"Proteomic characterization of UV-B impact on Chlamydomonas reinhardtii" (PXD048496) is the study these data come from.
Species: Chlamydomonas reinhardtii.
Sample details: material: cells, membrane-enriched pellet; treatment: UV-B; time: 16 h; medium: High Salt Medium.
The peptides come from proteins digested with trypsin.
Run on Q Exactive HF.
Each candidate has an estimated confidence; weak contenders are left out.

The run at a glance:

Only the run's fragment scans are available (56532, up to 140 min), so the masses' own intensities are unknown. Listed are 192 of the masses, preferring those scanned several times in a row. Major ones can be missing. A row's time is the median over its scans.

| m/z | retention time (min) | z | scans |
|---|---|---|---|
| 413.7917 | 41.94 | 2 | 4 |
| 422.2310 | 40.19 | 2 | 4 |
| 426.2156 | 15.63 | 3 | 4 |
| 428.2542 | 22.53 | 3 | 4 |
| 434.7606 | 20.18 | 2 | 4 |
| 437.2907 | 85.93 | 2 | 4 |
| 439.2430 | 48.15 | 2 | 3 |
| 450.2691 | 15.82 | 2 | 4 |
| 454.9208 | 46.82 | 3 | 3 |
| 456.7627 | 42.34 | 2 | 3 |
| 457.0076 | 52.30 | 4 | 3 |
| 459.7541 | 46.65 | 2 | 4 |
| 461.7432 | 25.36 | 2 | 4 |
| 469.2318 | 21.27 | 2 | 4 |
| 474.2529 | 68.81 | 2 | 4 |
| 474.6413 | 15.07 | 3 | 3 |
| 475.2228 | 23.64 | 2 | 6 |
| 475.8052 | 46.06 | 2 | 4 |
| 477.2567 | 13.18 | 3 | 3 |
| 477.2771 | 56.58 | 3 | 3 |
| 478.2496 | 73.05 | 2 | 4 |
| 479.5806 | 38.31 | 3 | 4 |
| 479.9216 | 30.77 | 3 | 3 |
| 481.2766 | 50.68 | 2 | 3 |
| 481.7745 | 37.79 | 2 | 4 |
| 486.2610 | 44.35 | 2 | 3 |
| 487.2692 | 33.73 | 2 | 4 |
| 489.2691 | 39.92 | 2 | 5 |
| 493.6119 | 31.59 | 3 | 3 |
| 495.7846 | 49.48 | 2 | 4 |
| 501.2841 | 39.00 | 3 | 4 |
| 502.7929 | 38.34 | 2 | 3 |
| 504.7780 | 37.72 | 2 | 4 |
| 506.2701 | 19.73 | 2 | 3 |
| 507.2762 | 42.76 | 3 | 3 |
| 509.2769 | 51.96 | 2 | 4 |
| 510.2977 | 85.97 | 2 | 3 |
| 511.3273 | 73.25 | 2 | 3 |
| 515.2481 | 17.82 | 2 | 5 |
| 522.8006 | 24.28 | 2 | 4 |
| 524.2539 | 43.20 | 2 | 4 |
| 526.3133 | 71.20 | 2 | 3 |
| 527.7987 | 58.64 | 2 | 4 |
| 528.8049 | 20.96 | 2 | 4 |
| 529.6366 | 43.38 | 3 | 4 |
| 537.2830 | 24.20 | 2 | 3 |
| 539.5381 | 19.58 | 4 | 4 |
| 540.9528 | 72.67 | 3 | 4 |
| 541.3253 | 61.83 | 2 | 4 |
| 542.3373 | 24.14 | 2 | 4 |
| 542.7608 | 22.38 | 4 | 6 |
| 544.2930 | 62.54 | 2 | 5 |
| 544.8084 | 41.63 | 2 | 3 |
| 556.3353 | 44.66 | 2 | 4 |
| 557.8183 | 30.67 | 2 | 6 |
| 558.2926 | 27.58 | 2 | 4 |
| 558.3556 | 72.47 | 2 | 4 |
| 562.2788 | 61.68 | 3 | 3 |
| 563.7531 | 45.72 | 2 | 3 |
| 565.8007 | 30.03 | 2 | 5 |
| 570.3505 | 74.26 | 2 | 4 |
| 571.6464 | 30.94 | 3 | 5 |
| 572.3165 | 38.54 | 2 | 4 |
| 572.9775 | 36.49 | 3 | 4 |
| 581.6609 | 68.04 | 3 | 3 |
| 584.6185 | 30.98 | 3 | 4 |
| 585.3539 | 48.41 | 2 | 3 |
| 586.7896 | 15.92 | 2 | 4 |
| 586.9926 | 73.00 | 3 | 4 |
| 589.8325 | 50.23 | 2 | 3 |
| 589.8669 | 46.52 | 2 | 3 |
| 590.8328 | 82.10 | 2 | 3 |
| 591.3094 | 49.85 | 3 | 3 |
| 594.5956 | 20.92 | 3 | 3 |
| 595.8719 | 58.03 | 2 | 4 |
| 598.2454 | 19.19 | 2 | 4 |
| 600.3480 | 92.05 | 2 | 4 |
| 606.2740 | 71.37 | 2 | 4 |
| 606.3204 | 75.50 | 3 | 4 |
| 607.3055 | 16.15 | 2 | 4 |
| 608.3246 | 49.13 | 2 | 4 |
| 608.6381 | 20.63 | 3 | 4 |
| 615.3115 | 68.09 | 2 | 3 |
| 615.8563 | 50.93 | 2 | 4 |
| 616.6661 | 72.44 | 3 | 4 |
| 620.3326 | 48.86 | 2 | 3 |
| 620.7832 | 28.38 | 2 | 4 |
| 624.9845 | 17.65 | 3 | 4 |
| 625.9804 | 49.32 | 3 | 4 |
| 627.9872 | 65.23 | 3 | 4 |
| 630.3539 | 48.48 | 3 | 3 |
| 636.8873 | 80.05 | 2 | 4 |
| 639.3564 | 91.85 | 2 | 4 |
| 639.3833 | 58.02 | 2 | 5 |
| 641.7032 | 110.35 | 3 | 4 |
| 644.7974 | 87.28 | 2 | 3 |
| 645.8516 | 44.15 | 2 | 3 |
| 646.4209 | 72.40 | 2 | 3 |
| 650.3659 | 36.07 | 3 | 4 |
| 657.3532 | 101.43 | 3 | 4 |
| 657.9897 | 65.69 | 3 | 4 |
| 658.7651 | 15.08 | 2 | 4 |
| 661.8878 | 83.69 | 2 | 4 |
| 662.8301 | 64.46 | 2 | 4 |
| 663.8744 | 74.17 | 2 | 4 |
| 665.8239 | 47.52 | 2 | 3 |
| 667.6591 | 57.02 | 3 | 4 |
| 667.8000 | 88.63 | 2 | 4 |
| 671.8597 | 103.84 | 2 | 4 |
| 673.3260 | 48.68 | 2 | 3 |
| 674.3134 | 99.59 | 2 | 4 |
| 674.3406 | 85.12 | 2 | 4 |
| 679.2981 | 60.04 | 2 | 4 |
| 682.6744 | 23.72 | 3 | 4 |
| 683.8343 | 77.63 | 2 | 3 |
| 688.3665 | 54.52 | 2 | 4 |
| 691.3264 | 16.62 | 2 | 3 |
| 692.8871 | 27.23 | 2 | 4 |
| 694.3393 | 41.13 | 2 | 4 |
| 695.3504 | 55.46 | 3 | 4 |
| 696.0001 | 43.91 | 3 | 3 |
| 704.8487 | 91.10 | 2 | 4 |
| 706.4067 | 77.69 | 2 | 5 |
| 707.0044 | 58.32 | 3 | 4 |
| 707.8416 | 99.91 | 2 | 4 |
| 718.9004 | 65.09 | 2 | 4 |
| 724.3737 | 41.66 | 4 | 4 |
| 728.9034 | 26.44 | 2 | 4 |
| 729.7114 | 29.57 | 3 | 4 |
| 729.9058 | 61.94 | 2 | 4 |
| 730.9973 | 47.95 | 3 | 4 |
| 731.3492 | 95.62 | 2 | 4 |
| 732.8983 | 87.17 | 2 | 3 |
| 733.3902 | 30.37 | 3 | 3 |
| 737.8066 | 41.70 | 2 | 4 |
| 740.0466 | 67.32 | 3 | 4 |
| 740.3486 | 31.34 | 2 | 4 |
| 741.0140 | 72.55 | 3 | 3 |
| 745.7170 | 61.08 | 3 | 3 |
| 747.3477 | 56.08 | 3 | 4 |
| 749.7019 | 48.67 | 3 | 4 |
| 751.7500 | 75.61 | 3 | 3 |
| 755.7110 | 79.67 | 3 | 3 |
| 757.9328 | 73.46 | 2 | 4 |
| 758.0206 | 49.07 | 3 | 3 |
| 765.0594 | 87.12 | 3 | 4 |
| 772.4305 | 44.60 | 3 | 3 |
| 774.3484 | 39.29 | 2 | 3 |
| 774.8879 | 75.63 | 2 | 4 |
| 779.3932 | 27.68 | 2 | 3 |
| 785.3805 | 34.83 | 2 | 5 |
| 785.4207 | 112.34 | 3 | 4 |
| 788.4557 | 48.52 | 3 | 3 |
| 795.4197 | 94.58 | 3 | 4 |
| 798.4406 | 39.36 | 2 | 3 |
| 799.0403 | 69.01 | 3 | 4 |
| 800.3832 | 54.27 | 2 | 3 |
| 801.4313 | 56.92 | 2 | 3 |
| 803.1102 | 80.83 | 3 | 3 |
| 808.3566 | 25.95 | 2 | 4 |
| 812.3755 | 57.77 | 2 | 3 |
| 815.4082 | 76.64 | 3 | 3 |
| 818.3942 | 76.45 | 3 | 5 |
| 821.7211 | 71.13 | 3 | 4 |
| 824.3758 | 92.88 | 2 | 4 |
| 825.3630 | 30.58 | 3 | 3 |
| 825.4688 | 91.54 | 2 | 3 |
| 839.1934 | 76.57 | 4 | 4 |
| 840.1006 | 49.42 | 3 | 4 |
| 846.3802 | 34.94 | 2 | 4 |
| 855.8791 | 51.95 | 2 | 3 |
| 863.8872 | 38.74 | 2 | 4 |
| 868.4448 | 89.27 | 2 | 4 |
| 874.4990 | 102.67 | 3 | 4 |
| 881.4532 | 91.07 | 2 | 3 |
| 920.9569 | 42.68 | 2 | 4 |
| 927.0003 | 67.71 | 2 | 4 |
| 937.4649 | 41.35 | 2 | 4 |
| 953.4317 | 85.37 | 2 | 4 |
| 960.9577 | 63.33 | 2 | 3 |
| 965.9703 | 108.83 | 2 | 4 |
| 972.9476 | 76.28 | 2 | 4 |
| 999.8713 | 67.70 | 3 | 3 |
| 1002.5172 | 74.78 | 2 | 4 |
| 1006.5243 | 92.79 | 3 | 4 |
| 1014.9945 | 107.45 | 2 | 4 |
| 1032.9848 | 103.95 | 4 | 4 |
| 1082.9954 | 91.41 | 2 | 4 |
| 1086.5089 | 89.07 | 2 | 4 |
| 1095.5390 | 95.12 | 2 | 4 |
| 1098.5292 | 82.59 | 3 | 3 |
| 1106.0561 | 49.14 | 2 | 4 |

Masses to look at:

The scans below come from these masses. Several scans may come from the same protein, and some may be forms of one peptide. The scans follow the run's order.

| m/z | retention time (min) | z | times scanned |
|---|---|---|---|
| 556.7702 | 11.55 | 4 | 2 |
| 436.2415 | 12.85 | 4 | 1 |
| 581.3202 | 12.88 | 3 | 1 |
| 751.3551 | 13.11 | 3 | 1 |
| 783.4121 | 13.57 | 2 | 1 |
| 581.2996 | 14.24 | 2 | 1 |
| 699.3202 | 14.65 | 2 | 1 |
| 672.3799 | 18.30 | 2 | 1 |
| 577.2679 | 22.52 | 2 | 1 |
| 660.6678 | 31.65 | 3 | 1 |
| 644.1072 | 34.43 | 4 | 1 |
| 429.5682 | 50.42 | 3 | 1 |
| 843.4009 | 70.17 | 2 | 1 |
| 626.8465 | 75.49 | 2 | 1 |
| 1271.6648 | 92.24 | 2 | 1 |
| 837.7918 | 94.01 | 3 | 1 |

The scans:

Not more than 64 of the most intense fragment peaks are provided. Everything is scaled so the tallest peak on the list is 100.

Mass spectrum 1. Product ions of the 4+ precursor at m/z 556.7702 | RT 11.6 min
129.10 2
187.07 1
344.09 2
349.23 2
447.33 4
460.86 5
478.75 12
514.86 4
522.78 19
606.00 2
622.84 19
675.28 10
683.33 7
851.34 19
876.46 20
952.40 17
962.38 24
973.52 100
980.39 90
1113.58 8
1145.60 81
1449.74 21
Peptide matches:
1. EYREDTGEVTAPGASQTTRR (high, 90%)
Fragment matches: 973.52 -> y_9, 980.39 -> b_8, 1145.60 -> y_11, 962.38 -> b_8-18, 876.46 -> y_8, 622.84 -> y_12^2, 851.34 -> b_7, 522.78 -> y_10^2, 952.40 -> a_8, 478.75 -> y_9-17^2, 675.28 -> b_5-18, 187.07 -> int GE

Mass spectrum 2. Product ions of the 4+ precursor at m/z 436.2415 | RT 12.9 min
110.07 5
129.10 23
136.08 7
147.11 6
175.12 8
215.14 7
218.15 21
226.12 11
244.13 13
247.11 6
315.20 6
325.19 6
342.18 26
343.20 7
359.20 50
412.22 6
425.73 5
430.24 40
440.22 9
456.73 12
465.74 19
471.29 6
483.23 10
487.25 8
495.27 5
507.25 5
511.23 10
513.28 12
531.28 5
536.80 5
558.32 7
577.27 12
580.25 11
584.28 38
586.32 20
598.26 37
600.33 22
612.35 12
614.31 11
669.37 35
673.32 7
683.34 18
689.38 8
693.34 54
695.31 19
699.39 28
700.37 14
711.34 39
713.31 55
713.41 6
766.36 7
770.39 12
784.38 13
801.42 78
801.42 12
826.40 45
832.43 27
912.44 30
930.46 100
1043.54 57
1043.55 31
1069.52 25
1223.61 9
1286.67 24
Peptide matches:
1. IDKVSGVIETNRPDAK (very high, 99%)
Fragment matches: 930.46 -> y_8, 1043.55 -> y_9, 912.44 -> y_8-18, 342.18 -> y_6-17^2, 1286.67 -> y_12, 129.10 -> y_1-18, 600.33 -> b_6, 218.15 -> y_2, 465.74 -> y_8^2, 683.34 -> y_6-17, 700.37 -> y_6, 244.13 -> int VSG, 801.42 -> y_7, 456.73 -> y_8-18^2, 513.28 -> b_10-17^2, 226.12 -> int VSG-18, 483.23 -> int NRPD, 440.22 -> int RPDA, 147.11 -> y_1, 412.22 -> y_4-18, 315.20 -> int KVS

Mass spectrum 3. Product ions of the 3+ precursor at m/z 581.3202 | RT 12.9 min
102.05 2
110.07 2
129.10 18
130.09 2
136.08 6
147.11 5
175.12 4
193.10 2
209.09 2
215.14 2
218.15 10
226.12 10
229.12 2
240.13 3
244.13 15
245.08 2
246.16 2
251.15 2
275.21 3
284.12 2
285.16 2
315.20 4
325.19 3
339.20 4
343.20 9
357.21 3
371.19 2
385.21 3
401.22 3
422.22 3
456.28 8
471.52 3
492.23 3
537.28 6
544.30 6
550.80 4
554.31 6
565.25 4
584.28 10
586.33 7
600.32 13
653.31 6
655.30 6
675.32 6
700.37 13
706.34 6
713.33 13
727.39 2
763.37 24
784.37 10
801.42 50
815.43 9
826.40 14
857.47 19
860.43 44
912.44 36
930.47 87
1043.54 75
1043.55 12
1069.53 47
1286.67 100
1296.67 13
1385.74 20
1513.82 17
Same neutral mass as scan 2, at another charge and at about the same time. Shared peaks include scan 2's y_1, y_2, y_6, y_7, y_8, y_9 and y_12.
Peptide matches:
1. IDKVSGVIETNRPDAK (very high, 99%)
Fragment matches: 1286.67 -> y_12, 930.47 -> y_8, 801.42 -> y_7, 912.44 -> y_8-18, 1385.74 -> y_13, 129.10 -> y_1-18, 1513.82 -> y_14, 244.13 -> int DK, 700.37 -> y_6, 1043.55 -> y_9, 218.15 -> y_2, 343.20 -> int DKV, 456.28 -> b_4, 586.33 -> y_5, 147.11 -> y_1, 315.20 -> int KVS, 339.20 -> b_3-18, 357.21 -> b_3, 401.22 -> y_7^2, 130.09 -> y_1-17, 229.12 -> b_2, 284.12 -> int PDA, 285.16 -> y_5-17^2, 102.05 -> imm(E)

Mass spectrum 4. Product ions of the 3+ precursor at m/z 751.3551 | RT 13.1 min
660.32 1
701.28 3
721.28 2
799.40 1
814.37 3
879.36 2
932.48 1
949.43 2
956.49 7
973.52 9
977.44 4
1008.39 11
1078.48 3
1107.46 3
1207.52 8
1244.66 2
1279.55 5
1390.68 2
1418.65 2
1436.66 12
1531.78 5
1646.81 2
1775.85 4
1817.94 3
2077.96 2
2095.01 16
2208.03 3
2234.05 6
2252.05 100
Peptide matches:
1. [+27.9949]-EYREDTGEVTAPGASQTTRR (very low, 35%)
Fragment matches: 2252.05 -> prec, 2095.01 -> y_19, 1008.39 -> b_8, 973.52 -> y_9, 956.49 -> y_9-17, 1531.78 -> y_15, 1279.55 -> b_11, 1775.85 -> y_17, 1107.46 -> b_9, 2077.96 -> b_19, 1646.81 -> y_16, 1244.66 -> y_12, 721.28 -> b_5, 879.36 -> b_7

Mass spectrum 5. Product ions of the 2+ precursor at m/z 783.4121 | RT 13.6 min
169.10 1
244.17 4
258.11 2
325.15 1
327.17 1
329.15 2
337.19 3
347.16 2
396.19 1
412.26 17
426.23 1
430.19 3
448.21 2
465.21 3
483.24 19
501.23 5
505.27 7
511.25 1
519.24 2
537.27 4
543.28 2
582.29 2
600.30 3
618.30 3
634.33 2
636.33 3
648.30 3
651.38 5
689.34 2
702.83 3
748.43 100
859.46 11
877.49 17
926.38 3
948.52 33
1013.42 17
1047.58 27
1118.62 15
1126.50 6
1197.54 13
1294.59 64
Peptide matches:
1. SSTATAVAEPPAAPAPK (very high, 99%)
Fragment matches: 748.43 -> y_8, 948.52 -> y_10, 1047.58 -> y_11, 412.26 -> y_4, 877.49 -> y_9, 1118.62 -> y_12, 859.46 -> y_9-18, 505.27 -> int PPAAPA, 501.23 -> b_6-18, 651.38 -> y_7, 244.17 -> y_2, 337.19 -> int PPAA, 430.19 -> b_5-18, 618.30 -> b_7, 600.30 -> b_7-18, 258.11 -> b_3-18, 689.34 -> b_8, 329.15 -> b_4-18, 519.24 -> b_6, 347.16 -> b_4, 169.10 -> int PA

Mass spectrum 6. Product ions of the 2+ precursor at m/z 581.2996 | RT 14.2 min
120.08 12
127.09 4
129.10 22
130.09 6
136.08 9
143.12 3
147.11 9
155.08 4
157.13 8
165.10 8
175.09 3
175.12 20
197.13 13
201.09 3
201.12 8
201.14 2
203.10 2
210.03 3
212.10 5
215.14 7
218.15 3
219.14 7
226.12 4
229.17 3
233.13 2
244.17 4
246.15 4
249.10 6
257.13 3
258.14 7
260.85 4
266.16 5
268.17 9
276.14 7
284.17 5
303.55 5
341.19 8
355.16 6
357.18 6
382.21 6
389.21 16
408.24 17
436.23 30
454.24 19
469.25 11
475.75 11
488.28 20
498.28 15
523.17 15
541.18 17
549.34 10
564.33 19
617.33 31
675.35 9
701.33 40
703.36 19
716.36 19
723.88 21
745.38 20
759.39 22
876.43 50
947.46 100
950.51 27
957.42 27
Peptide matches:
1. LTAMQEVNAGK (very high, 99%)
Fragment matches: 947.46 -> y_9, 876.43 -> y_8, 617.33 -> y_6, 129.10 -> y_1-18, 488.28 -> y_5, 745.38 -> y_7, 389.21 -> y_4, 197.13 -> b_2-18, 147.11 -> y_1, 268.17 -> b_3-18, 258.14 -> y_3-17, 215.14 -> b_2, 357.18 -> int QEV, 130.09 -> y_1-17

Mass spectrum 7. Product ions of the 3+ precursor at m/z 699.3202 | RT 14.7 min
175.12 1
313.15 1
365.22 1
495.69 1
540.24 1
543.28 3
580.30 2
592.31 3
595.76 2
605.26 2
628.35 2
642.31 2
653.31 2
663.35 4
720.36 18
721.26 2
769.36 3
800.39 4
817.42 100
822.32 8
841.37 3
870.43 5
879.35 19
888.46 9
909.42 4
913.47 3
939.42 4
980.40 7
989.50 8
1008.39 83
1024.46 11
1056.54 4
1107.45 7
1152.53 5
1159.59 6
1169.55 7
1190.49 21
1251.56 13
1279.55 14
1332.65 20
Peptide matches:
1. [+27.9949]-EYREDTGEVTAPGASQTTR (moderate, 75%)
Fragment matches: 817.42 -> y_8, 1008.39 -> b_8, 1190.49 -> b_10-18, 879.35 -> b_7, 720.36 -> y_7, 1279.55 -> b_11, 888.46 -> y_9, 822.32 -> b_6, 989.50 -> y_10, 1107.45 -> b_9, 870.43 -> y_9-18, 800.39 -> y_8-17, 663.35 -> y_6, 592.31 -> y_5, 595.76 -> b_10-18^2, 495.69 -> b_8-18^2, 313.15 -> int PGAS, 175.12 -> y_1

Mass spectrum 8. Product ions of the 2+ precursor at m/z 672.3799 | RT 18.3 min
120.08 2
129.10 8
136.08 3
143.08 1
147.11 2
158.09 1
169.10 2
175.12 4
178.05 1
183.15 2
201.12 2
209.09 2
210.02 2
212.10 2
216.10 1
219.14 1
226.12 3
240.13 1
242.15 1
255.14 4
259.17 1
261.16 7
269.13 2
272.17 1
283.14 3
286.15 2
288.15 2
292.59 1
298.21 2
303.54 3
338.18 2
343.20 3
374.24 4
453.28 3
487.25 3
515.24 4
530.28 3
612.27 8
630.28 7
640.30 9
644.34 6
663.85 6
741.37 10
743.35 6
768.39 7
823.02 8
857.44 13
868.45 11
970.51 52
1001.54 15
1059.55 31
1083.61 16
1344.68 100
Peptide matches:
1. KVDGDGTIALINK (very high, 99%)
Fragment matches: 970.51 -> b_10, 1083.61 -> b_11, 1001.54 -> y_10, 857.44 -> b_9, 129.10 -> y_1-18, 261.16 -> y_2, 768.39 -> b_8-18, 374.24 -> y_3, 515.24 -> b_5, 343.20 -> b_3, 487.25 -> a_5, 147.11 -> y_1

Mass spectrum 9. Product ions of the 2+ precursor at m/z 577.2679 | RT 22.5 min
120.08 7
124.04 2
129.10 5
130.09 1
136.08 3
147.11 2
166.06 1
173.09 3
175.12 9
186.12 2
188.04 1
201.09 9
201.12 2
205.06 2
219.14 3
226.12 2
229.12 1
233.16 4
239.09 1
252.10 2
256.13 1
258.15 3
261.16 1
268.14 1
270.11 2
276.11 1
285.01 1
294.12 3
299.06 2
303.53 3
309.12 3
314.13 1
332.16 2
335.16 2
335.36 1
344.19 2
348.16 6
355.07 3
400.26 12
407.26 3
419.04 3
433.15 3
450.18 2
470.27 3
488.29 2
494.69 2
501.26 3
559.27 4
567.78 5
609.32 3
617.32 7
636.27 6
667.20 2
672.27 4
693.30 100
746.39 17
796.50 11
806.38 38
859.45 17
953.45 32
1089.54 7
Peptide matches:
1. AEFLGSVC[+57.0215]DR (very high, 99%)
Fragment matches: 693.30 -> y_6, 806.38 -> y_7, 953.45 -> y_8, 175.12 -> y_1, 201.09 -> b_2, 120.08 -> imm(F), 348.16 -> b_3, 636.27 -> y_5, 233.16 -> int FL-28, 173.09 -> a_2, 433.15 -> y_3-17, 258.15 -> int LGS, 450.18 -> y_3, 261.16 -> int FL

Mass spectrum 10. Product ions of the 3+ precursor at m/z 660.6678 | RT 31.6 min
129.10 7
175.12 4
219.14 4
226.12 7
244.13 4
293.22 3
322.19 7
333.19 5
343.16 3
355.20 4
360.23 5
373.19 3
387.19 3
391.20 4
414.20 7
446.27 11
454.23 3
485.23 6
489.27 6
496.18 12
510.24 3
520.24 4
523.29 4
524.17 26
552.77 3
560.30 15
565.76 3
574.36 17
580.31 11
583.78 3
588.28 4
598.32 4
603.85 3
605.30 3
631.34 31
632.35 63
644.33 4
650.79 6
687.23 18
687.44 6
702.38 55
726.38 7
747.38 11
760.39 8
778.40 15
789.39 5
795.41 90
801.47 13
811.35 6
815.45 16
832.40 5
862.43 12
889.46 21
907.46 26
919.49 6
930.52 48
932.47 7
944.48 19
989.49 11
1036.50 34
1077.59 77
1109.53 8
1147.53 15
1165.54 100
Peptide matches:
1. KPEPAGPTEEEIAAAEAAAK (very high, 99%)
Fragment matches: 1165.54 -> b_11, 702.38 -> y_8, 1036.50 -> b_10, 631.34 -> y_7, 907.46 -> b_9, 815.45 -> y_9, 560.30 -> y_6, 778.40 -> b_8, 1147.53 -> b_11-18, 580.31 -> b_6, 760.39 -> b_8-18, 226.12 -> int PAG, 129.10 -> y_1-18, 489.27 -> y_5, 360.23 -> y_4, 523.29 -> b_5, 355.20 -> b_3, 343.16 -> int AAAE, 510.24 -> b_10-17^2, 454.23 -> b_9^2
Likely co-fragmented peptide: DKFENIGASLVK [z=2] - 244.13 -> b_2, 391.20 -> b_3, 520.24 -> b_4, 574.36 -> y_6, 687.44 -> y_7, 930.52 -> y_9, 1077.59 -> y_10

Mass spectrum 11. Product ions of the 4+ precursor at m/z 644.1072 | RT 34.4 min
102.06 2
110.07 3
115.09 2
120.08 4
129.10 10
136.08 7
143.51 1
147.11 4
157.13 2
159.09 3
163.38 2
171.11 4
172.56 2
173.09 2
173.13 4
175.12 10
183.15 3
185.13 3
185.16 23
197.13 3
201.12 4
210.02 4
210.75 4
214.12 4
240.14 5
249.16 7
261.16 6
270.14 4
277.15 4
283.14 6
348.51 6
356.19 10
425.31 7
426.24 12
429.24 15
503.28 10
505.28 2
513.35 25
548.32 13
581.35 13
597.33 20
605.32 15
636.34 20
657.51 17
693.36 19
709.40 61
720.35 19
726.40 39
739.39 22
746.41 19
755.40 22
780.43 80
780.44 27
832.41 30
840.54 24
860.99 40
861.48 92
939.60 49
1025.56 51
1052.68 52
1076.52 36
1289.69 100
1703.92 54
Peptide matches:
1. AGAAKPAAAAAATVAAAAAAPKEEIPANK (high, 90%)
Fragment matches: 709.40 -> b_9, 1025.56 -> y_9, 726.40 -> y_15^2, 780.44 -> b_10, 597.33 -> b_15^2, 429.24 -> y_4, 426.24 -> b_11^2, 503.28 -> b_13-18^2, 129.10 -> y_1-18, 283.14 -> int PAN, 261.16 -> y_2, 240.14 -> b_6-17^2, 147.11 -> y_1, 214.12 -> int AAA, 102.06 -> imm(E)

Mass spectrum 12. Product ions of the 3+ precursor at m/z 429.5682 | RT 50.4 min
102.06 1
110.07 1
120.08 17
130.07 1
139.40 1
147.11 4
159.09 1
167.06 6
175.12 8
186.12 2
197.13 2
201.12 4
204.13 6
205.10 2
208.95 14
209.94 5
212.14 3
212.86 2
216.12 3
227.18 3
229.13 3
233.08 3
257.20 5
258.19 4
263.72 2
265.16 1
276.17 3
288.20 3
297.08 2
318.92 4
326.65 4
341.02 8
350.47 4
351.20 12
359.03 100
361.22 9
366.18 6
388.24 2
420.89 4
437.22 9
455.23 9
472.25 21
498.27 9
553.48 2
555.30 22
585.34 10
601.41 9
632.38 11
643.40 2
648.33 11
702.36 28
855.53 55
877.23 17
Peptide matches:
1. KGSAQIFGFFGK (very high, 99%)
Fragment matches: 702.36 -> y_6, 555.30 -> y_5, 472.25 -> b_5, 120.08 -> imm(F), 351.20 -> y_3, 585.34 -> b_6, 498.27 -> y_4, 455.23 -> b_5-17, 204.13 -> y_2, 147.11 -> y_1, 186.12 -> b_2

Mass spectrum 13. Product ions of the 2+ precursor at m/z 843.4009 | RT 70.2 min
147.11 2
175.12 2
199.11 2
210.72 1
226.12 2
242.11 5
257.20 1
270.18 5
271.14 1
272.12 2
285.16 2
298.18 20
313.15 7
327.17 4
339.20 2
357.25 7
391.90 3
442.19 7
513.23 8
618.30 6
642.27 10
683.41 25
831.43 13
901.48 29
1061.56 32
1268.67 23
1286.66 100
Peptide matches:
1. [+27.9949]-AAAAEAEAAAAAAAEAEAK (low, 40%)
Fragment matches: 642.27 -> b_7, 513.23 -> b_6, 313.15 -> b_4, 442.19 -> b_5, 618.30 -> y_6, 242.11 -> b_3, 147.11 -> y_1

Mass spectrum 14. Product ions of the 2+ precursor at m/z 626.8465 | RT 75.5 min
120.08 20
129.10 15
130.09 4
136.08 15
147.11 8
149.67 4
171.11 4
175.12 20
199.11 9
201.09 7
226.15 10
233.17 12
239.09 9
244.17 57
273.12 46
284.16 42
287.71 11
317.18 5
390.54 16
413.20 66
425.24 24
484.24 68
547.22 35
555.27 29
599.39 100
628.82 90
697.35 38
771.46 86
Peptide matches:
1. [+27.9949]-LAAEAAAAAAAVPK (high, 90%)
Fragment matches: 484.24 -> b_5, 413.20 -> b_4, 244.17 -> y_2, 284.16 -> b_3, 697.35 -> b_8, 555.27 -> b_6, 129.10 -> y_1-18, 226.15 -> y_2-18, 147.11 -> y_1, 130.09 -> y_1-17

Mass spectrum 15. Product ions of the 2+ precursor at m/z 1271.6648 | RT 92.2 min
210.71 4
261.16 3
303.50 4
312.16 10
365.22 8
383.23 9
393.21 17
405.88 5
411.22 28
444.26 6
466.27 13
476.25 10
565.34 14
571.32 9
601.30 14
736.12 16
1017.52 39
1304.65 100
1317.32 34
Peptide matches:
1. [-17.0265]-QVTVVPFNLEKPAEFEAAIGSANK (low, 60%)
Fragment matches: 1304.65 -> y_13, 411.22 -> b_4, 393.21 -> b_4-18, 601.30 -> int PFNLE, 476.25 -> y_5, 312.16 -> b_3, 571.32 -> y_6-18, 383.23 -> a_4, 261.16 -> y_2

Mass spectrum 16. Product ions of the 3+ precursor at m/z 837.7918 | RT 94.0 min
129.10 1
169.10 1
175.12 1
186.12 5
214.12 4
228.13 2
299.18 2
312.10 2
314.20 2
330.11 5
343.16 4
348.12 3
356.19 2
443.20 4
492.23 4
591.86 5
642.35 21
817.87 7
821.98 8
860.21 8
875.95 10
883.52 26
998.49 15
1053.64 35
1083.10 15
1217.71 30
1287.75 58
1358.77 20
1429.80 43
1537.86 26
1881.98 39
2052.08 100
Peptide matches:
1. NVEAAEAALNVAAAYGIIKPEQLR (high, 90%)
Fragment matches: 1287.75 -> y_11, 1429.80 -> y_13, 1053.64 -> y_9, 883.52 -> y_7, 642.35 -> y_5, 1358.77 -> y_12, 821.98 -> y_15^2, 186.12 -> a_2, 343.16 -> b_3, 214.12 -> b_2, 356.19 -> int NVAA, 228.13 -> int LN, 175.12 -> y_1

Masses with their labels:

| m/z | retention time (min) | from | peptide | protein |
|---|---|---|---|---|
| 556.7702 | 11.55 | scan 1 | EYREDTGEVTAPGASQTTRR | Lipid desaturase domain-containing protein (A0A2K3CVL1) |
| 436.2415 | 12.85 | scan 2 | IDKVSGVIETNRPDAK | 26S proteasome regulatory subunit RPN7 (A0A2K3D0E5) |
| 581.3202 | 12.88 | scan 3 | IDKVSGVIETNRPDAK | 26S proteasome regulatory subunit RPN7 (A0A2K3D0E5) |
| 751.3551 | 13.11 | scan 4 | [+27.9949]-EYREDTGEVTAPGASQTTRR (only a guess) | Lipid desaturase domain-containing protein (A0A2K3CVL1), if the peptide is right |
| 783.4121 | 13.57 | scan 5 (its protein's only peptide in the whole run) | SSTATAVAEPPAAPAPK | Lhl4 (rests on one peptide) |
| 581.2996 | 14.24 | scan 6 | LTAMQEVNAGK | 26S proteasome regulatory subunit RPN7 (A0A2K3D0E5) |
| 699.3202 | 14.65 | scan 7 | [+27.9949]-EYREDTGEVTAPGASQTTR (uncertain) | Lipid desaturase domain-containing protein (A0A2K3CVL1), if the peptide is right |
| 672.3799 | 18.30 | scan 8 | KVDGDGTIALINK | NAD(P)-binding domain-containing protein (A0A2K3DN68) |
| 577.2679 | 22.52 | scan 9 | AEFLGSVC[+57.0215]DR | 26S proteasome regulatory subunit RPN7 (A0A2K3D0E5) |
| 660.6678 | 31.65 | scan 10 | KPEPAGPTEEEIAAAEAAAK | NAD(P)-binding domain-containing protein (A0A2K3DN68) |
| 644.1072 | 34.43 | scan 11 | AGAAKPAAAAAATVAAAAAAPKEEIPANK | NAD(P)-binding domain-containing protein (A0A2K3DN68) |
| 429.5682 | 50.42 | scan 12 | KGSAQIFGFFGK | NAD(P)-binding domain-containing protein (A0A2K3DN68) |
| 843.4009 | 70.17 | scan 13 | [+27.9949]-AAAAEAEAAAAAAAEAEAK (only a guess) | NAD(P)-binding domain-containing protein (A0A2K3DN68), if the peptide is right |
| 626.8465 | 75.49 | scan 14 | [+27.9949]-LAAEAAAAAAAVPK | NAD(P)-binding domain-containing protein (A0A2K3DN68) |
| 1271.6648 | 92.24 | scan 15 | [-17.0265]-QVTVVPFNLEKPAEFEAAIGSANK (uncertain) | NAD(P)-binding domain-containing protein (A0A2K3DN68), if the peptide is right |
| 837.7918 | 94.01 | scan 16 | NVEAAEAALNVAAAYGIIKPEQLR | NAD(P)-binding domain-containing protein (A0A2K3DN68) |

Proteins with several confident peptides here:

- Scans 2, 3, 6 and 9: 3 peptides of 26S proteasome regulatory subunit RPN7 (CHLRE_13g581450v5, A0A2K3D0E5). These scans cover residues 65-75, 103-112 and 342-357 of its 385 residues.
- Scans 8, 10, 11, 12, 14 and 16: 6 peptides of NAD(P)-binding domain-containing protein (CHLRE_06g269050v5, A0A2K3DN68). These scans cover residues 127-150, 194-206, 479-510, 735-748 and 825-853 of its 898 residues. Scans 13 and 15 may belong here too.